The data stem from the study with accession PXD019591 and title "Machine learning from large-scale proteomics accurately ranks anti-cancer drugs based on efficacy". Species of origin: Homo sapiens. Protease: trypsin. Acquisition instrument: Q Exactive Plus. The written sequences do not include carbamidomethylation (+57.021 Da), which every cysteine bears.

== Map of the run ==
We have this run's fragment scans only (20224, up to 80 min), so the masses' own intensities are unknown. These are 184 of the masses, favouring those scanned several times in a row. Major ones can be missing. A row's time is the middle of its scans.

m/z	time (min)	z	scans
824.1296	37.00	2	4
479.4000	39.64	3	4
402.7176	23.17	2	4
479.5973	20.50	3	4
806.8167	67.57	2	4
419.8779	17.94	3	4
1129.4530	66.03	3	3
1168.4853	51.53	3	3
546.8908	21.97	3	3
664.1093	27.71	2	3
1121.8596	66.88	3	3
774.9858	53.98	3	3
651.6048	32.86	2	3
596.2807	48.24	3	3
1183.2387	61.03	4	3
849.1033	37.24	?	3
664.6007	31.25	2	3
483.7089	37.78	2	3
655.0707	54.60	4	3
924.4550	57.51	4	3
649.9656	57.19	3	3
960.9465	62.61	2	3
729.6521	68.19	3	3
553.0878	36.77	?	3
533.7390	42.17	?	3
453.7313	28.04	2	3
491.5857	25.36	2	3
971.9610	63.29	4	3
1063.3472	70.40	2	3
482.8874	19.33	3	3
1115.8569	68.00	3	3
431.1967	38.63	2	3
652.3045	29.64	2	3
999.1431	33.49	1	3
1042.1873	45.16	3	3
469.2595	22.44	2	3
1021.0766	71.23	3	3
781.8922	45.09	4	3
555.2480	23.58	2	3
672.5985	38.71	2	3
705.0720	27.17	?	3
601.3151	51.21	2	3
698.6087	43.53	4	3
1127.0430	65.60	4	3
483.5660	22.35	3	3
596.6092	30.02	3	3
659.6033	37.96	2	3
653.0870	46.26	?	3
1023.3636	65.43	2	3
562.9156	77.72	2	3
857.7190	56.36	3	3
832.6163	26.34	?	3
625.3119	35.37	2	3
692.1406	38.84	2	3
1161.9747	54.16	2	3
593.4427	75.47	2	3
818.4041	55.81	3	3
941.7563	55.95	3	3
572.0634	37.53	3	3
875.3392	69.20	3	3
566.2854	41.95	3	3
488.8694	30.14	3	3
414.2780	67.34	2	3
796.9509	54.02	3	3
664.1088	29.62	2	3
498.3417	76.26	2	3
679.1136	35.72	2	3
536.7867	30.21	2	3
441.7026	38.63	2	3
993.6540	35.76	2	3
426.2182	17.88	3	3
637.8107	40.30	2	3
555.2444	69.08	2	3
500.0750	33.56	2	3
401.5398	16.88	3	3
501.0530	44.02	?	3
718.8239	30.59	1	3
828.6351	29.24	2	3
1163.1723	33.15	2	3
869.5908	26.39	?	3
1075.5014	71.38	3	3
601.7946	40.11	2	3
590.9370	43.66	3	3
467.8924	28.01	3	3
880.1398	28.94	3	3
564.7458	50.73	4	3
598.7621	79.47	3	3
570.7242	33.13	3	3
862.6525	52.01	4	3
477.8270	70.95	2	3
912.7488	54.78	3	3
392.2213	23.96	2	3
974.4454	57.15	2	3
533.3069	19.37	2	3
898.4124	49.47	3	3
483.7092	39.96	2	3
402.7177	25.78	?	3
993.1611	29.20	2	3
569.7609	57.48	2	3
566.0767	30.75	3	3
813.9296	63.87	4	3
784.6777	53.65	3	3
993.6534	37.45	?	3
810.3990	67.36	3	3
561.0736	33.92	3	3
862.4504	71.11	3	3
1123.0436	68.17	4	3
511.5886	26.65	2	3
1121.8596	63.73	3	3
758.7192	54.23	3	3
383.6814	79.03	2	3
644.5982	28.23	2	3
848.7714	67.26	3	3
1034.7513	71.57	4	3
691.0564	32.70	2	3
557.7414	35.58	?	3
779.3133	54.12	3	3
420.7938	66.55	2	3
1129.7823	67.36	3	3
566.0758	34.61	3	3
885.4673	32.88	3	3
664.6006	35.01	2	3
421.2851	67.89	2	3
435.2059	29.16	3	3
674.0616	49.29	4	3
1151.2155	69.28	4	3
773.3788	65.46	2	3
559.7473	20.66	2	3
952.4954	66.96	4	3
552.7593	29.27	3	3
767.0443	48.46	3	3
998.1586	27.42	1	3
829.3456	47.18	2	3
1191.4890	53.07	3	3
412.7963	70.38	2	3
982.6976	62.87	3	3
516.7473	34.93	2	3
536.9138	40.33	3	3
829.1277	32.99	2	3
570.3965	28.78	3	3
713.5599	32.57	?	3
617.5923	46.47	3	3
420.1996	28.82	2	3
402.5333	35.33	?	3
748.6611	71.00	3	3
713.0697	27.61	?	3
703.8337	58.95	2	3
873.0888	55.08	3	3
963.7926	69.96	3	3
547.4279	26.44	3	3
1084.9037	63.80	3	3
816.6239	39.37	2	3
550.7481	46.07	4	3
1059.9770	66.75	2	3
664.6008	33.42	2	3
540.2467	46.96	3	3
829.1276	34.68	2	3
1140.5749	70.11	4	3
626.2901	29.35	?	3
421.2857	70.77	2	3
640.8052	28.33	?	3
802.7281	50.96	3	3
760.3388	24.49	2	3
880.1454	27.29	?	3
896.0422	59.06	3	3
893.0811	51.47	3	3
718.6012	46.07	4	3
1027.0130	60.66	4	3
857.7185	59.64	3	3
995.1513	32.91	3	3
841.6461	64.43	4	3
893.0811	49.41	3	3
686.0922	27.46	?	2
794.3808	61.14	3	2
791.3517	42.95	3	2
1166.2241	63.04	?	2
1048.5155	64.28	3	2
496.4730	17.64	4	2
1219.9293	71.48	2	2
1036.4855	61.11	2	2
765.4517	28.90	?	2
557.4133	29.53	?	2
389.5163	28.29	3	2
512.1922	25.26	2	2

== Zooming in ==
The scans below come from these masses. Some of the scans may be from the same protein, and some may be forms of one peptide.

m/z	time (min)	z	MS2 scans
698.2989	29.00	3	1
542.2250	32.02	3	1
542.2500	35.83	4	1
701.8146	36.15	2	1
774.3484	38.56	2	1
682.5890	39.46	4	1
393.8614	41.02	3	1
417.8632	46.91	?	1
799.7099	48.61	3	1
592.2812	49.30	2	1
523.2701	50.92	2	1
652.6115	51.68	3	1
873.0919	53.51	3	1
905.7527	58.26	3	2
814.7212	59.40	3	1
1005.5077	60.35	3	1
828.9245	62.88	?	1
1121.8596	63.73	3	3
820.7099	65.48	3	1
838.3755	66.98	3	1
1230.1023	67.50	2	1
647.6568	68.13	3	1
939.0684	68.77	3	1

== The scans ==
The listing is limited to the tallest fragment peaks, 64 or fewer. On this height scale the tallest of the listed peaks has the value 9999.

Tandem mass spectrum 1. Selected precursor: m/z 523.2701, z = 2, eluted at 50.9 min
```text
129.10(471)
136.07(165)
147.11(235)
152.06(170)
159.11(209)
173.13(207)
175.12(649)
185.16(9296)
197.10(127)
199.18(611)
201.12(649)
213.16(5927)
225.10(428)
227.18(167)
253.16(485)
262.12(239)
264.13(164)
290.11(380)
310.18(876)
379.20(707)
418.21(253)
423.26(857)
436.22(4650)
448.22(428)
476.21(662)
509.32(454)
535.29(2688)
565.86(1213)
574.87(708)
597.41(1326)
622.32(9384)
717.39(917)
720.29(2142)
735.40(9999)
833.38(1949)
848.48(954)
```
Annotation: 147.11 y1, 310.18 y2, 720.29 y6, 833.38 y7, 213.16 b2, 129.10 y1-H2O, 379.20 y3-H3PO4, 436.22 y4-H3PO4, 535.29 y5-H3PO4, 622.32 y6-H3PO4, 735.40 y7-H3PO4, 848.48 y8-H3PO4, 185.16 a2, 173.13 int IS-CO, 199.18 int LI-CO, 201.12 int IS, 227.18 int LI, 136.07 imm Y
Candidate: VLISVGS[Phospho]YK
Match confidence: firm
Could also be: none close
From: Guanine nucleotide exchange protein SMCR8 (SMCR8, Q8TEV9)

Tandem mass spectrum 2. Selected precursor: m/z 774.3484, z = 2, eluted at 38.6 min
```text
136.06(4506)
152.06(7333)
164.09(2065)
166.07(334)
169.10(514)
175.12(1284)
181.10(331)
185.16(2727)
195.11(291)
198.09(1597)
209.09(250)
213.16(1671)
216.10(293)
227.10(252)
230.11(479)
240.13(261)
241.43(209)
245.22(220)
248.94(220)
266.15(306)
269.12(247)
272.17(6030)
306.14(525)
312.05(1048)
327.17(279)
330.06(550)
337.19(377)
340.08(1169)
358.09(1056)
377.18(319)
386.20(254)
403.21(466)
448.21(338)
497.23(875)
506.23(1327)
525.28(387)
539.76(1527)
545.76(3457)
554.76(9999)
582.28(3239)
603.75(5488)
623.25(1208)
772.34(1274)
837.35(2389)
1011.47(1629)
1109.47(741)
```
Annotation: 175.12 y1, 272.17 y2, 623.25 y5, 603.75 y11 2+, 213.16 b2, 525.28 y5-H3PO4, 772.34 y7-H3PO4, 1011.47 y10-H3PO4, 506.23 y10-H3PO4 2+, 554.76 y11-H3PO4 2+, 185.16 a2, 169.10 int PA, 195.11 int PP, 209.09 int EP-H2O, 227.10 int EP, 230.11 int AAS, 240.13 int PAA, 266.15 int PPA, 327.17 int PAAS, 337.19 int PPAA
Candidate: VIEPPAASCPSS[Phospho]PR
Match confidence: good
Could also be: none close
From: Ral guanine nucleotide dissociation stimulator-like 3 (RGL3, Q3MIN7)

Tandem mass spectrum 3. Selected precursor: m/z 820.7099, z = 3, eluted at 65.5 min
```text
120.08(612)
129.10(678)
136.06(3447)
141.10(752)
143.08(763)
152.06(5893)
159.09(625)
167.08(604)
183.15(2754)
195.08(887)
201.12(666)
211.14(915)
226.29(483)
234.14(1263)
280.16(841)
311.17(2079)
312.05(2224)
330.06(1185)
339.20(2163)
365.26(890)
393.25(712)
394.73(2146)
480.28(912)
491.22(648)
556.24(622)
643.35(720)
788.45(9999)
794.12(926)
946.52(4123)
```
Annotation: 234.14 y2, 788.45 y8, 394.73 y8 2+, 946.52 y10, 491.22 b4, 129.10 y1-H2O, 280.16 b3-H3PO4, 393.25 b4-H3PO4, 480.28 b5-H3PO4, 183.15 int PL-CO, 201.12 int LS, 211.14 int PL, 339.20 int PLQ
Candidate: IS[Phospho]PLSSPCSS[Phospho]PLQGTPASSLVSK
Match confidence: speculative
Could also be: ISPLSS[Phospho]PCSS[Phospho]PLQGTPASSLVSK (speculative); IS[Phospho]PLSS[Phospho]PCSSPLQGTPASSLVSK (speculative); ISPLSSPCS[Phospho]S[Phospho]PLQGTPASSLVSK (speculative)
Positional isomers that this scan does not fully resolve.
From: cGMP-inhibited 3',5'-cyclic phosphodiesterase 3A (PDE3A, Q14432), if the peptide is right

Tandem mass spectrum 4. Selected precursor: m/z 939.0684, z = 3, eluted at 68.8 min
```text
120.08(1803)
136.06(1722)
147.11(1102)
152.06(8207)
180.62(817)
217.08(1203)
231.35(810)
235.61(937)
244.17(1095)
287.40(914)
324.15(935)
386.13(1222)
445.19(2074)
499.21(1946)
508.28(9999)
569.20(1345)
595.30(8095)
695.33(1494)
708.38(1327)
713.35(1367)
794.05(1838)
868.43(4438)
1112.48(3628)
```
Annotation: 147.11 y1, 508.28 y4, 595.30 y5, 708.38 y6, 868.43 y7, 1112.48 y9, 386.13 b4-H3PO4, 499.21 b5-H3PO4, 713.35 b7-H3PO4, 217.08 int SE, 445.19 int SELD, 120.08 imm F
Candidate: S[Phospho]NSDITISELDVDSFDECISPTYK
Match confidence: tentative
Could also be: SNS[Phospho]DITISELDVDSFDECISPTYK (speculative); SNSDITISELDVDS[Phospho]FDECISPTYK (speculative); SNSDITIS[Phospho]ELDVDSFDECISPTYK (speculative)
Positional isomers that this scan does not fully resolve.
From: Signal-induced proliferation-associated 1-like protein 1 (SIPA1L1, O43166)

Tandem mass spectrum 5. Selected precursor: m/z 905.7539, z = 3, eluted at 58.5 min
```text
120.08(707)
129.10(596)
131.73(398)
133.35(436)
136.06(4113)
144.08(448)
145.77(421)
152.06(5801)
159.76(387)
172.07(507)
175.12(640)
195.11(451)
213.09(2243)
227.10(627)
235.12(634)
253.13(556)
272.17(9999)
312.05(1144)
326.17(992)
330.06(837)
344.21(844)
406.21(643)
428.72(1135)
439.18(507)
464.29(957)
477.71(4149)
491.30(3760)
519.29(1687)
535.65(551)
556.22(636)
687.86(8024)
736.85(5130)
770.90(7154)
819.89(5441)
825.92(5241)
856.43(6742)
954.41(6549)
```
Annotation: 175.12 y1, 272.17 y2, 954.41 y8, 477.71 y8 2+, 736.85 y14 2+, 856.43 y8-H3PO4, 428.72 y8-H3PO4 2+, 687.86 y14-H3PO4 2+, 213.09 b2-H2O, 326.17 b3-H2O, 195.11 int PP, 227.10 int PE, 406.21 int PPGPG
Candidate: ETIQGTGSWGPEPPGPGIPPAYSS[Phospho]PR
Match confidence: tentative
Could also be: ETIQGTGSWGPEPPGPGIPPAYS[Phospho]SPR (speculative)
Positional isomers that this scan does not fully resolve.
From: Sentrin-specific protease 3 (SENP3, Q9H4L4), if the peptide is right

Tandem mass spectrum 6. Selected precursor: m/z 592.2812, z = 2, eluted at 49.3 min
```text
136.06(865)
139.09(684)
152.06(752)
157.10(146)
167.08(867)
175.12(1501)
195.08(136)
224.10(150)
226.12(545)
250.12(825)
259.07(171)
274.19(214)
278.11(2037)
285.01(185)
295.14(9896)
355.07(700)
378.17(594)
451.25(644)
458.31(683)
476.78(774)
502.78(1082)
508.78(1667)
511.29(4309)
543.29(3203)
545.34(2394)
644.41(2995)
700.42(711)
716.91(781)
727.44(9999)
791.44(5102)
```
Annotation: 175.12 y1, 274.19 y2, 458.31 y4, 545.34 y5, 644.41 y6, 791.44 y7, 508.78 y9 2+, 727.44 y7-CH4SO, 451.25 y8-H2O 2+, 476.78 y9-CH4SO 2+, 167.08 b2-H3PO4, 295.14 b3-H3PO4, 543.29 prec-H3PO4 2+, 226.12 int PQ
Candidate: S[Phospho]PQM[Oxidation]VSAIVR
Match confidence: firm
Could also be: none close
From: Catenin beta-1 (CTNNB1, P35222)

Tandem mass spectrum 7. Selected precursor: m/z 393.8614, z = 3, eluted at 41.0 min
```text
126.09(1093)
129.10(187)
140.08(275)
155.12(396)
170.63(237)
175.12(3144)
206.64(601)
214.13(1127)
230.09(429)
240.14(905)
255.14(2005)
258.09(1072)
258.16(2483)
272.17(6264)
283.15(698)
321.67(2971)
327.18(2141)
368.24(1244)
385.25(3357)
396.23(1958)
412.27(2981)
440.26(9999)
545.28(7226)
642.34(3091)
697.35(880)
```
Annotation: 175.12 y1, 272.17 y2, 385.25 y3, 545.28 y4, 642.34 y5, 321.67 y5 2+, 258.16 b2, 255.14 y2-NH3, 240.14 b2-H2O, 327.18 b3-H3PO4, 440.26 b4-H3PO4, 697.35 b6-H3PO4, 230.09 int PC-CO, 258.09 int PC
Candidate: RTS[Phospho]LPCIPR
Match confidence: good
Could also be: RT[Phospho]SLPCIPR (speculative)
Positional isomers that this scan does not fully resolve.
From: cGMP-inhibited 3',5'-cyclic phosphodiesterase 3A (PDE3A, Q14432)

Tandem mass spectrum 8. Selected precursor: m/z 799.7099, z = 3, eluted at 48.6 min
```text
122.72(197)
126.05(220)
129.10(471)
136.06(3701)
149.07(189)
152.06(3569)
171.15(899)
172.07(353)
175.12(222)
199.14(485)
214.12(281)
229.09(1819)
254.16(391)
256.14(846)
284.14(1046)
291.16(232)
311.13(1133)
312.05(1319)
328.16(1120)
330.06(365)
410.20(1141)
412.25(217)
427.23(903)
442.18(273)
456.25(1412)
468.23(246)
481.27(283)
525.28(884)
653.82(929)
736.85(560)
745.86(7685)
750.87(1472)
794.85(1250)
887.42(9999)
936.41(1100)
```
Annotation: 175.12 y1, 456.25 y4, 794.85 y14 2+, 936.41 y16 2+, 199.14 b2, 427.23 b5, 525.28 y10-H3PO4 2+, 653.82 y12-H3PO4 2+, 745.86 y14-H3PO4 2+, 887.42 y16-H3PO4 2+, 410.20 b5-NH3, 171.15 a2, 172.07 int NG, 214.12 int VN, 229.09 int NGG, 254.16 int RP, 256.14 int PW-CO, 284.14 int PW, 328.16 int VNGG, 442.18 int PSPC
Candidate: VVNGGVPWPSPCPS[Phospho]PSSRPPSR
Match confidence: tentative
Could also be: VVNGGVPWPSPCPSPS[Phospho]SRPPSR (speculative); VVNGGVPWPSPCPSPSS[Phospho]RPPSR (speculative)
Positional isomers that this scan does not fully resolve.
From: Ataxin-2 (ATXN2, Q99700)

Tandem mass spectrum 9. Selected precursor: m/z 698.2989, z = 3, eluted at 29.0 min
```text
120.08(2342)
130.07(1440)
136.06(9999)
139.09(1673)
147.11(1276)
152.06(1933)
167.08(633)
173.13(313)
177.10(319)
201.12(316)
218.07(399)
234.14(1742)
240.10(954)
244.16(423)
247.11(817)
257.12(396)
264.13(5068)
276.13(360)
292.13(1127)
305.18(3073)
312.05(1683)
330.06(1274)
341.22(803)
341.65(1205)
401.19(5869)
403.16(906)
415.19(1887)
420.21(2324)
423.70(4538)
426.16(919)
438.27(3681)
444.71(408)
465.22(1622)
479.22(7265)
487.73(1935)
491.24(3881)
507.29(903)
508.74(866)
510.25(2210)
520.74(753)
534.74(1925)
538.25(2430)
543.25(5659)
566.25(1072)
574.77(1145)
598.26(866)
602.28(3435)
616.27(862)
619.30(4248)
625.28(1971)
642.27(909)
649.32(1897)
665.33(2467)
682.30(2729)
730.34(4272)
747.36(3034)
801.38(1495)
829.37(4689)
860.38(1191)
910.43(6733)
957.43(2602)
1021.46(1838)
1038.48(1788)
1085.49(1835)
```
Annotation: 147.11 y1, 234.14 y2, 305.18 y3, 420.21 y4, 491.24 y5, 619.30 y6, 747.36 y7, 910.43 y8, 1038.48 y9, 602.28 y6-NH3, 730.34 y7-NH3, 1021.46 y9-NH3, 574.77 y10-H2O 2+, 167.08 b2-H3PO4, 264.13 b3-H3PO4, 401.19 b4-H3PO4, 538.25 b5-H3PO4, 625.28 b6-H3PO4, 682.30 b7-H3PO4, 341.65 b7-H3PO4 2+, 829.37 b8-H3PO4, 415.19 b8-H3PO4 2+, 957.43 b9-H3PO4, 479.22 b9-H3PO4 2+, 1085.49 b10-H3PO4, 543.25 b10-H3PO4 2+, 257.12 int QQ, 276.13 int FQ, 292.13 int QY, 120.08 imm F
Candidate: S[Phospho]PPHHSGFQQYQQADASK
Match confidence: firm
Could also be: none close
From: Nonsense-mediated mRNA decay factor SMG7 (SMG7, Q92540)

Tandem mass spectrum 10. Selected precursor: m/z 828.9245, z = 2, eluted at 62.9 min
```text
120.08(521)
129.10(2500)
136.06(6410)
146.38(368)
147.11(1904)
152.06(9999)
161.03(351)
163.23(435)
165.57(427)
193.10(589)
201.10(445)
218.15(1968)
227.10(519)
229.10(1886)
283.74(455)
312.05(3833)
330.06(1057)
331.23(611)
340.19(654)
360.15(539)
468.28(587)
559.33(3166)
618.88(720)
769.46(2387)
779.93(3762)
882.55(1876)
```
Annotation: 147.11 y1, 218.15 y2, 331.23 y3, 559.33 y5, 769.46 y7, 882.55 y8, 129.10 y1-H2O, 779.93 prec-H3PO4 2+, 468.28 int PEKL
Candidate: [Gln->pyro-Glu]-QQT[Phospho]PEKLPIPMIAK
Match confidence: firm
Could also be: none close
From: Serine/threonine-protein kinase greatwall (MASTL, Q96GX5)

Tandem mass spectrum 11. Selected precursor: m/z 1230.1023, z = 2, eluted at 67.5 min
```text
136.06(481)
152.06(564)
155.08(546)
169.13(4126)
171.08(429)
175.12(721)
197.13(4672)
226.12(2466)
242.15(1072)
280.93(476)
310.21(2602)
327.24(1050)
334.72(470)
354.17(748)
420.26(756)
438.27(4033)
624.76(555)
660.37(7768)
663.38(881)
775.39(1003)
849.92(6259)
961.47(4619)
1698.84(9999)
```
Annotation: -
Candidate: not identified

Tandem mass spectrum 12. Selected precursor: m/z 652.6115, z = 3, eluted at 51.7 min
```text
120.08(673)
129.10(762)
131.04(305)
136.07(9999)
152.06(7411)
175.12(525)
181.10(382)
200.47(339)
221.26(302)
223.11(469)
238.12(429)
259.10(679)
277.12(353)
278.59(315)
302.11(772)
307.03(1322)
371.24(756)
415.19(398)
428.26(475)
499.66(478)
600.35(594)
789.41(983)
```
Annotation: -
Candidate: unassigned

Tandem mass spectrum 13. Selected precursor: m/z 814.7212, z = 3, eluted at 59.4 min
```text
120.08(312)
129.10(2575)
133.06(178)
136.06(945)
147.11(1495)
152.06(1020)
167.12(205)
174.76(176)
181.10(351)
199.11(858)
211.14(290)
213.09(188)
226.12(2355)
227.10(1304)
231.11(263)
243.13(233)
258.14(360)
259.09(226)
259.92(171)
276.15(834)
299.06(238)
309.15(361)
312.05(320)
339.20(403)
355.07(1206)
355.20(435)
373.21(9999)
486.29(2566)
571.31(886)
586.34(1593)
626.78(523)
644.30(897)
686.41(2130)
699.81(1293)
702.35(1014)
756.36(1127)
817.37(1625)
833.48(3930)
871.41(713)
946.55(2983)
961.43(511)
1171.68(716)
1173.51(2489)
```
Annotation: 147.11 y1, 276.15 y2, 373.21 y3, 486.29 y4, 686.41 y6, 833.48 y7, 946.55 y8, 1171.68 y10, 586.34 y10 2+, 571.31 b5, 702.35 b6, 817.37 b7, 961.43 b9, 129.10 y1-H2O, 258.14 y2-H2O, 355.20 y3-H2O, 1173.51 b11-H3PO4, 699.81 b13-H3PO4 2+, 756.36 b14-H3PO4 2+, 199.11 int PE-CO, 211.14 int LP, 226.12 int PQ, 227.10 int PE, 243.13 int IE, 259.09 int EE, 339.20 int PQL, 120.08 imm F
Candidate: KIEEAMDGSET[Phospho]PQLFTVLPEK
Match confidence: good
Could also be: KIEEAMDGS[Phospho]ETPQLFTVLPEK (speculative)
Positional isomers that this scan does not fully resolve.
From: Splicing factor 3B subunit 2 (SF3B2, Q13435)

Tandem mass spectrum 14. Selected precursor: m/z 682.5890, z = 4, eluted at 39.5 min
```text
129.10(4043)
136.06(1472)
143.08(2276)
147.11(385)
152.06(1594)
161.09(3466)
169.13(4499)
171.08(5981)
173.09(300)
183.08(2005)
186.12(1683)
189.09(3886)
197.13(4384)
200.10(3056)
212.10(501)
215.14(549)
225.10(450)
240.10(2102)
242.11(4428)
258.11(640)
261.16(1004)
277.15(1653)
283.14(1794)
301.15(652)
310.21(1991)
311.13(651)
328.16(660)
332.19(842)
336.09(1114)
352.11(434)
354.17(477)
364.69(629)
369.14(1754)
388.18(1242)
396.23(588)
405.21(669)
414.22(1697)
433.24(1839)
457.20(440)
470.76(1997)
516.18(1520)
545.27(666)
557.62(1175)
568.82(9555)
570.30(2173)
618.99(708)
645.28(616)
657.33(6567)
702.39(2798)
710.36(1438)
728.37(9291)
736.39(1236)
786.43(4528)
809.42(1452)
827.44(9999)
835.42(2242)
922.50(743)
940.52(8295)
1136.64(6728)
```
Annotation: 147.11 y1, 261.16 y2, 332.19 y3, 433.24 y4, 570.30 y5, 657.33 y6, 728.37 y7, 364.69 y7 2+, 827.44 y8, 414.22 y8 2+, 940.52 y9, 470.76 y9 2+, 1136.64 y11, 568.82 y11 2+, 835.42 y16 2+, 618.99 y18 3+, 189.09 b2, 388.18 b4, 645.28 b6, 129.10 y1-H2O, 710.36 y7-H2O, 809.42 y8-H2O, 405.21 y8-H2O 2+, 922.50 y9-H2O, 702.39 y14-H3PO4 2+, 786.43 y16-H3PO4 2+, 171.08 b2-H2O, 242.11 b3-H2O, 161.09 a2, 169.13 int PV-CO, 173.09 int TA, 186.12 int GK, 197.13 int PV, 200.10 int AQ, 225.10 int SH, 240.10 int QE-H2O, 258.11 int QE, 283.14 int TAQ-H2O, 301.15 int TAQ, 310.21 int PVI, 328.16 int AQQ, 336.09 int PAS[Phospho], 457.20 int AQQE
Candidate: STAQQELDGKPAS[Phospho]PTPVIVASHTANK
Match confidence: fair
Could also be: STAQQELDGKPASPT[Phospho]PVIVASHTANK (speculative)
Positional isomers that this scan does not fully resolve.
From: Coatomer subunit beta' (COPB2, P35606)

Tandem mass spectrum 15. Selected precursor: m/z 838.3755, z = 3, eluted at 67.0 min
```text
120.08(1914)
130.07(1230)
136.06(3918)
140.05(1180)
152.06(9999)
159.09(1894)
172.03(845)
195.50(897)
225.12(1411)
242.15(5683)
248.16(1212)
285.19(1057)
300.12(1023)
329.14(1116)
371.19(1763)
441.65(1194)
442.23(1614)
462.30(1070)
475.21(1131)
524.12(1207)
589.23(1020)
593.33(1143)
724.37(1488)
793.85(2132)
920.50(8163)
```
Annotation: 248.16 y2, 462.30 y4, 593.33 y5, 724.37 y6, 920.50 y8, 242.15 b2, 371.19 b3, 442.23 b4, 225.12 b2-NH3, 300.12 int PDS, 329.14 int QEA, 159.09 imm W
Candidate: LQEAPSSS[Phospho]PDSWNNPVMMTLTK
Match confidence: tentative
Could also be: LQEAPSSSPDS[Phospho]WNNPVMMTLTK (speculative); LQEAPSS[Phospho]SPDSWNNPVMMTLTK (speculative); LQEAPS[Phospho]SSPDSWNNPVMMTLTK (speculative)
Positional isomers that this scan does not fully resolve.
From: cGMP-inhibited 3',5'-cyclic phosphodiesterase 3A (PDE3A, Q14432)

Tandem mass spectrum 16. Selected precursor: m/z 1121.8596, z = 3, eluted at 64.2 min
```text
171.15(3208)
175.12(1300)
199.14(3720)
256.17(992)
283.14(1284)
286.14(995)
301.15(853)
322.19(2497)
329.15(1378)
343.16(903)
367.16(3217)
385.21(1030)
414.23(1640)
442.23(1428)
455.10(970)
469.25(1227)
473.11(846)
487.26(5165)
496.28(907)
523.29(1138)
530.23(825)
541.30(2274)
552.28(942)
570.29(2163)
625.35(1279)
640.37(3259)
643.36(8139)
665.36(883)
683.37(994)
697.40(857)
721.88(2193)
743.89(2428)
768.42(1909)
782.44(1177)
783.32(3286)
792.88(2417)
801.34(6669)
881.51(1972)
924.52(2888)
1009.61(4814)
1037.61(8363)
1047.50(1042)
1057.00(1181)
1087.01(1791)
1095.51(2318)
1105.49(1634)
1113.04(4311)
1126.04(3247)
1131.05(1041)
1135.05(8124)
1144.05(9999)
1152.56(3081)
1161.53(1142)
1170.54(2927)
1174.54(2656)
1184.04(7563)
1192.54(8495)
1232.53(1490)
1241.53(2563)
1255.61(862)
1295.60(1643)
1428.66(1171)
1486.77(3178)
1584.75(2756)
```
Annotation: -
Candidate: not identified

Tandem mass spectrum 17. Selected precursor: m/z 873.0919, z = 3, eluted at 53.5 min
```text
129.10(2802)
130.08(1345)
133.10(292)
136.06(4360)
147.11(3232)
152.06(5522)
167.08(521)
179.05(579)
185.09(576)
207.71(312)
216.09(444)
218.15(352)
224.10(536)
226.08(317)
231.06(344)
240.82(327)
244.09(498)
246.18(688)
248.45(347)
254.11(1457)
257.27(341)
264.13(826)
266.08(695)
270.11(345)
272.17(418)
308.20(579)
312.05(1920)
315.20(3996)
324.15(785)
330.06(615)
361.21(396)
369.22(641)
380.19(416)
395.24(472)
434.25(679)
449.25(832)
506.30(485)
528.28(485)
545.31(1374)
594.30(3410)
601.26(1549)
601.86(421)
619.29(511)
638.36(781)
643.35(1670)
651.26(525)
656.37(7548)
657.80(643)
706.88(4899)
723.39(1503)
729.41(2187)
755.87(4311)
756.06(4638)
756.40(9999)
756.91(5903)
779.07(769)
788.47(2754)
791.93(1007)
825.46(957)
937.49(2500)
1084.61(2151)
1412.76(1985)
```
Annotation: 147.11 y1, 218.15 y2, 315.20 y3, 656.37 y6, 594.30 y10 2+, 755.87 y13 2+, 756.06 y20 3+, 185.09 b2, 129.10 y1-H2O, 130.08 y1-NH3, 545.31 y10-H3PO4 2+, 1412.76 y13-H3PO4, 706.88 y13-H3PO4 2+, 167.08 b2-H2O, 254.11 b3-H3PO4, 308.20 int PPL, 324.15 int PPE, 449.25 int LPTH, 643.35 int PPLPTH, 756.40 y20 3+ isotope
Candidate: SPS[Phospho]PPLPTHIPPEPPRT[Phospho]PPFPAK
Match confidence: tentative
Could also be: S[Phospho]PSPPLPTHIPPEPPRT[Phospho]PPFPAK (tentative)
Positional isomers that this scan does not fully resolve.
From: Phosphatase and actin regulator 4 (PHACTR4, Q8IZ21)

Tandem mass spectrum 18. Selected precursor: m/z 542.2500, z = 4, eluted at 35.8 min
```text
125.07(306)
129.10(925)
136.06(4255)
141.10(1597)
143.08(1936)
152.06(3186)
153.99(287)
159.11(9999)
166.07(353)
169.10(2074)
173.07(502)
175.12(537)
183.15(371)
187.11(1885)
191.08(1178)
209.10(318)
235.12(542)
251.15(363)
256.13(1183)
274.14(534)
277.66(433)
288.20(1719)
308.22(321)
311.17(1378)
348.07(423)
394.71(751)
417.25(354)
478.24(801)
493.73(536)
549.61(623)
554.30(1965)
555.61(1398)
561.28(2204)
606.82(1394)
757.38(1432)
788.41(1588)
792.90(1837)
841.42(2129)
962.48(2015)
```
Annotation: 175.12 y1, 288.20 y2, 417.25 y3, 554.30 y4, 277.66 y4 2+, 788.41 y6, 394.71 y6 2+, 962.48 y8, 606.82 y10 2+, 757.38 y13 2+, 792.90 y14 2+, 841.42 y15 2+, 561.28 y15 3+, 187.11 b2, 169.10 b2-H2O, 256.13 b3-H3PO4, 159.11 a2, 209.10 int AH, 235.12 int PH, 251.15 int HI
Candidate: SVS[Phospho]MPAETAHISSPHHELR
Match confidence: fair
Could also be: S[Phospho]VSMPAETAHISSPHHELR (speculative)
Positional isomers that this scan does not fully resolve.
From: Inactive rhomboid protein 1 (RHBDF1, Q96CC6)

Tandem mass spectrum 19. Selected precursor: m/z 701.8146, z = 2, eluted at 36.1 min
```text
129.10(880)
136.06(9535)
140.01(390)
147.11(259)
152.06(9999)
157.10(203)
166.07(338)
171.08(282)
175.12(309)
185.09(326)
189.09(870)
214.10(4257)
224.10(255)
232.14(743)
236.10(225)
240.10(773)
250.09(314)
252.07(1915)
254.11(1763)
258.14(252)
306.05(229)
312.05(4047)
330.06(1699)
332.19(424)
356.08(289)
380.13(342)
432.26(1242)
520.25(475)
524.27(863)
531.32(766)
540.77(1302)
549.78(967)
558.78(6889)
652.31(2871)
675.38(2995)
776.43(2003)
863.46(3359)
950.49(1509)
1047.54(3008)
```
Annotation: 175.12 y1, 232.14 y2, 432.26 y4, 531.32 y5, 675.38 y7, 776.43 y8, 863.46 y9, 950.49 y10, 1047.54 y11, 524.27 y11 2+, 189.09 b2, 356.08 b3, 558.78 y12-H3PO4 2+, 171.08 b2-H2O, 258.14 int SLG
Candidate: TSS[Phospho]PSSTGSVSLGR
Match confidence: firm
Could also be: none close
From: Actin-binding LIM protein 2 (ABLIM2, Q6H8Q1)

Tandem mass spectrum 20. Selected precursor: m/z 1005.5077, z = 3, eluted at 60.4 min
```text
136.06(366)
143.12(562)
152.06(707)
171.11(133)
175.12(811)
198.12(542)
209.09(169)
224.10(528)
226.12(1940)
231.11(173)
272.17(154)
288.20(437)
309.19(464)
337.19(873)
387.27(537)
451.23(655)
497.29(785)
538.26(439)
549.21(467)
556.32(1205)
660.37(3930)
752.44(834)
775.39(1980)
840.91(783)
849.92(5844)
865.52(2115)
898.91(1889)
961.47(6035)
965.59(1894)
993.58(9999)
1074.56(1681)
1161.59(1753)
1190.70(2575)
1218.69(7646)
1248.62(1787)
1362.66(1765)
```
Annotation: 175.12 y1, 288.20 y2, 387.27 y3, 660.37 y6, 775.39 y7, 961.47 y8, 1074.56 y9, 1161.59 y10, 1248.62 y11, 1362.66 y12, 898.91 y16 2+, 171.11 b2, 556.32 b5, 752.44 b7, 865.52 b8, 993.58 b9, 497.29 b9 2+, 1218.69 b11, 849.92 y16-H3PO4 2+, 143.12 a2, 965.59 a9, 1190.70 a11, 198.12 int QP-CO, 226.12 int QP, 451.23 int QPQP, 549.21 int PGS[Phospho]LN
Candidate: AVQTRPVLQPQPGS[Phospho]LNSSIWDGSEVLR
Match confidence: firm
Could also be: none close
From: Protein PAT1 homolog 1 (PATL1, Q86TB9)

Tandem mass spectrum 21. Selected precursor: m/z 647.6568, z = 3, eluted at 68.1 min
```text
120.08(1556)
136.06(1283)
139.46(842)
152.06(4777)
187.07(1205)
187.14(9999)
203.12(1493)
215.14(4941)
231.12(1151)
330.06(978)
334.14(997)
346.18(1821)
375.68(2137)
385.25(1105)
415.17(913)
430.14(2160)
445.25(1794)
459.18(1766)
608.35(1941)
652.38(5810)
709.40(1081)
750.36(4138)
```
Annotation: 385.25 y3, 750.36 y6, 375.68 y6 2+, 215.14 b2, 346.18 b3, 445.25 b4, 652.38 y6-H3PO4, 187.14 a2, 187.07 int AD, 203.12 int MV-CO, 231.12 int MV, 334.14 int FAD, 120.08 imm F
Candidate: TIMVLFADQATPTS[Phospho]PIR
Match confidence: fair
Could also be: TIMVLFADQATPT[Phospho]SPIR (speculative)
Positional isomers that this scan does not fully resolve.
From: Filamin-A (FLNA, P21333)

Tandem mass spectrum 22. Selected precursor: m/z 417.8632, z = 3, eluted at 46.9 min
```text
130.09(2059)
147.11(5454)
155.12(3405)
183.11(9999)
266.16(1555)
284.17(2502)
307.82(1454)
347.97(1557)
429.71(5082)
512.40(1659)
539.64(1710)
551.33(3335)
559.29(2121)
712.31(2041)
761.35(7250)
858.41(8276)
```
Annotation: 147.11 y1, 284.17 y2, 559.29 y4, 761.35 y6, 858.41 y7, 429.71 y7 2+, 130.09 y1-NH3, 266.16 y2-H2O, 183.11 b2-H3PO4
Candidate: IS[Phospho]LPSDFQHK
Match confidence: firm
Could also be: none close
From: Mitogen-activated protein kinase kinase kinase 21 (MAP3K21, Q5TCX8) (or a close relative)

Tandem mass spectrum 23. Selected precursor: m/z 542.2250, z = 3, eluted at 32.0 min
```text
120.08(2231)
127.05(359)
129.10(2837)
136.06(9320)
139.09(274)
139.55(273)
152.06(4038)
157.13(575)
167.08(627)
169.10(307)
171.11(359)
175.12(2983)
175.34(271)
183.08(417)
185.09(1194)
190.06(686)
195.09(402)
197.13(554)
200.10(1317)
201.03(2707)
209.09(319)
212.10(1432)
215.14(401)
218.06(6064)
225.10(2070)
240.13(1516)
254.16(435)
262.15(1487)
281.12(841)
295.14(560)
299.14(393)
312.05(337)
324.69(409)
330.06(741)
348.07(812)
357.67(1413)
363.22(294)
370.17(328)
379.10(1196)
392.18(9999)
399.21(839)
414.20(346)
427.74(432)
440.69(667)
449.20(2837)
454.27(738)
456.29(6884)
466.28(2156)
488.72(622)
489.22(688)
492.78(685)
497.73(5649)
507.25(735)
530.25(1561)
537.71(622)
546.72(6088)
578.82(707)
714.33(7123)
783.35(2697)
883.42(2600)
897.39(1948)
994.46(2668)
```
Annotation: 175.12 y1, 262.15 y2, 399.21 y3, 530.25 y4, 714.33 y6, 357.67 y6 2+, 546.72 y9 2+, 218.06 b2, 783.35 y7-H3PO4, 392.18 y7-H3PO4 2+, 897.39 y8-H3PO4, 449.20 y8-H3PO4 2+, 994.46 y9-H3PO4, 497.73 y9-H3PO4 2+, 537.71 y9-H2O 2+, 190.06 a2, 167.08 int PS-H2O, 185.09 int PS, 197.13 int LT-H2O, 212.10 int PN, 215.14 int LT, 225.10 int HS, 379.10 int PNS[Phospho], 414.20 int TTPN
Candidate: GCLTTPNS[Phospho]PSMHSR
Match confidence: firm
Could also be: none close
From: Protein cordon-bleu (COBL, O75128)

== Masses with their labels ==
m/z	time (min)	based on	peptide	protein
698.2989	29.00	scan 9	S[Phospho]PPHHSGFQQYQQADASK	SMG7
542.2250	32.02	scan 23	GCLTTPNS[Phospho]PSMHSR	COBL
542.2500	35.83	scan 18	SVS[Phospho]MPAETAHISSPHHELR (site uncertain)	RHBDF1
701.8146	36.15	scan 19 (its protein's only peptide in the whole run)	TSS[Phospho]PSSTGSVSLGR	ABLIM2 (rests on one peptide)
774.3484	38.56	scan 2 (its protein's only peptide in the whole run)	VIEPPAASCPSS[Phospho]PR	RGL3 (rests on one peptide)
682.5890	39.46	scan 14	STAQQELDGKPAS[Phospho]PTPVIVASHTANK (site uncertain)	COPB2
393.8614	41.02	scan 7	RTS[Phospho]LPCIPR (site uncertain)	PDE3A
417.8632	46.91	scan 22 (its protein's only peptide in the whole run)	IS[Phospho]LPSDFQHK	MAP3K21 (or a close relative) (rests on one peptide)
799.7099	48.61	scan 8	VVNGGVPWPSPCPS[Phospho]PSSRPPSR (site uncertain)	ATXN2
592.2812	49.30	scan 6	S[Phospho]PQM[Oxidation]VSAIVR	CTNNB1
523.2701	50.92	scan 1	VLISVGS[Phospho]YK	SMCR8
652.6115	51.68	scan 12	unassigned	-
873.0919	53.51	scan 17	SPS[Phospho]PPLPTHIPPEPPRT[Phospho]PPFPAK (site uncertain)	PHACTR4
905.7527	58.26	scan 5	ETIQGTGSWGPEPPGPGIPPAYSS[Phospho]PR (uncertain)	SENP3, if the peptide is right
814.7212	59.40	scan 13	KIEEAMDGSET[Phospho]PQLFTVLPEK (site uncertain)	SF3B2
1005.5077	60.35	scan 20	AVQTRPVLQPQPGS[Phospho]LNSSIWDGSEVLR	PATL1
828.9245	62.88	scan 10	[Gln->pyro-Glu]-QQT[Phospho]PEKLPIPMIAK	MASTL
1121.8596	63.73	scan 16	unassigned	-
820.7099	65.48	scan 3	IS[Phospho]PLSSPCSS[Phospho]PLQGTPASSLVSK (only a guess)	PDE3A, if the peptide is right
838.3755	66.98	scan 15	LQEAPSSS[Phospho]PDSWNNPVMMTLTK (site uncertain)	PDE3A
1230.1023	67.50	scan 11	unassigned	-
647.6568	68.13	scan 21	TIMVLFADQATPTS[Phospho]PIR (site uncertain)	FLNA
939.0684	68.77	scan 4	S[Phospho]NSDITISELDVDSFDECISPTYK (site uncertain)	SIPA1L1

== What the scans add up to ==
- Scans 7 and 15: 2 peptides of cGMP-inhibited 3',5'-cyclic phosphodiesterase 3A (PDE3A, Q14432). These scans cover residues 310-318 and 468-489 of its 1141 residues. Scan 3 may belong here too.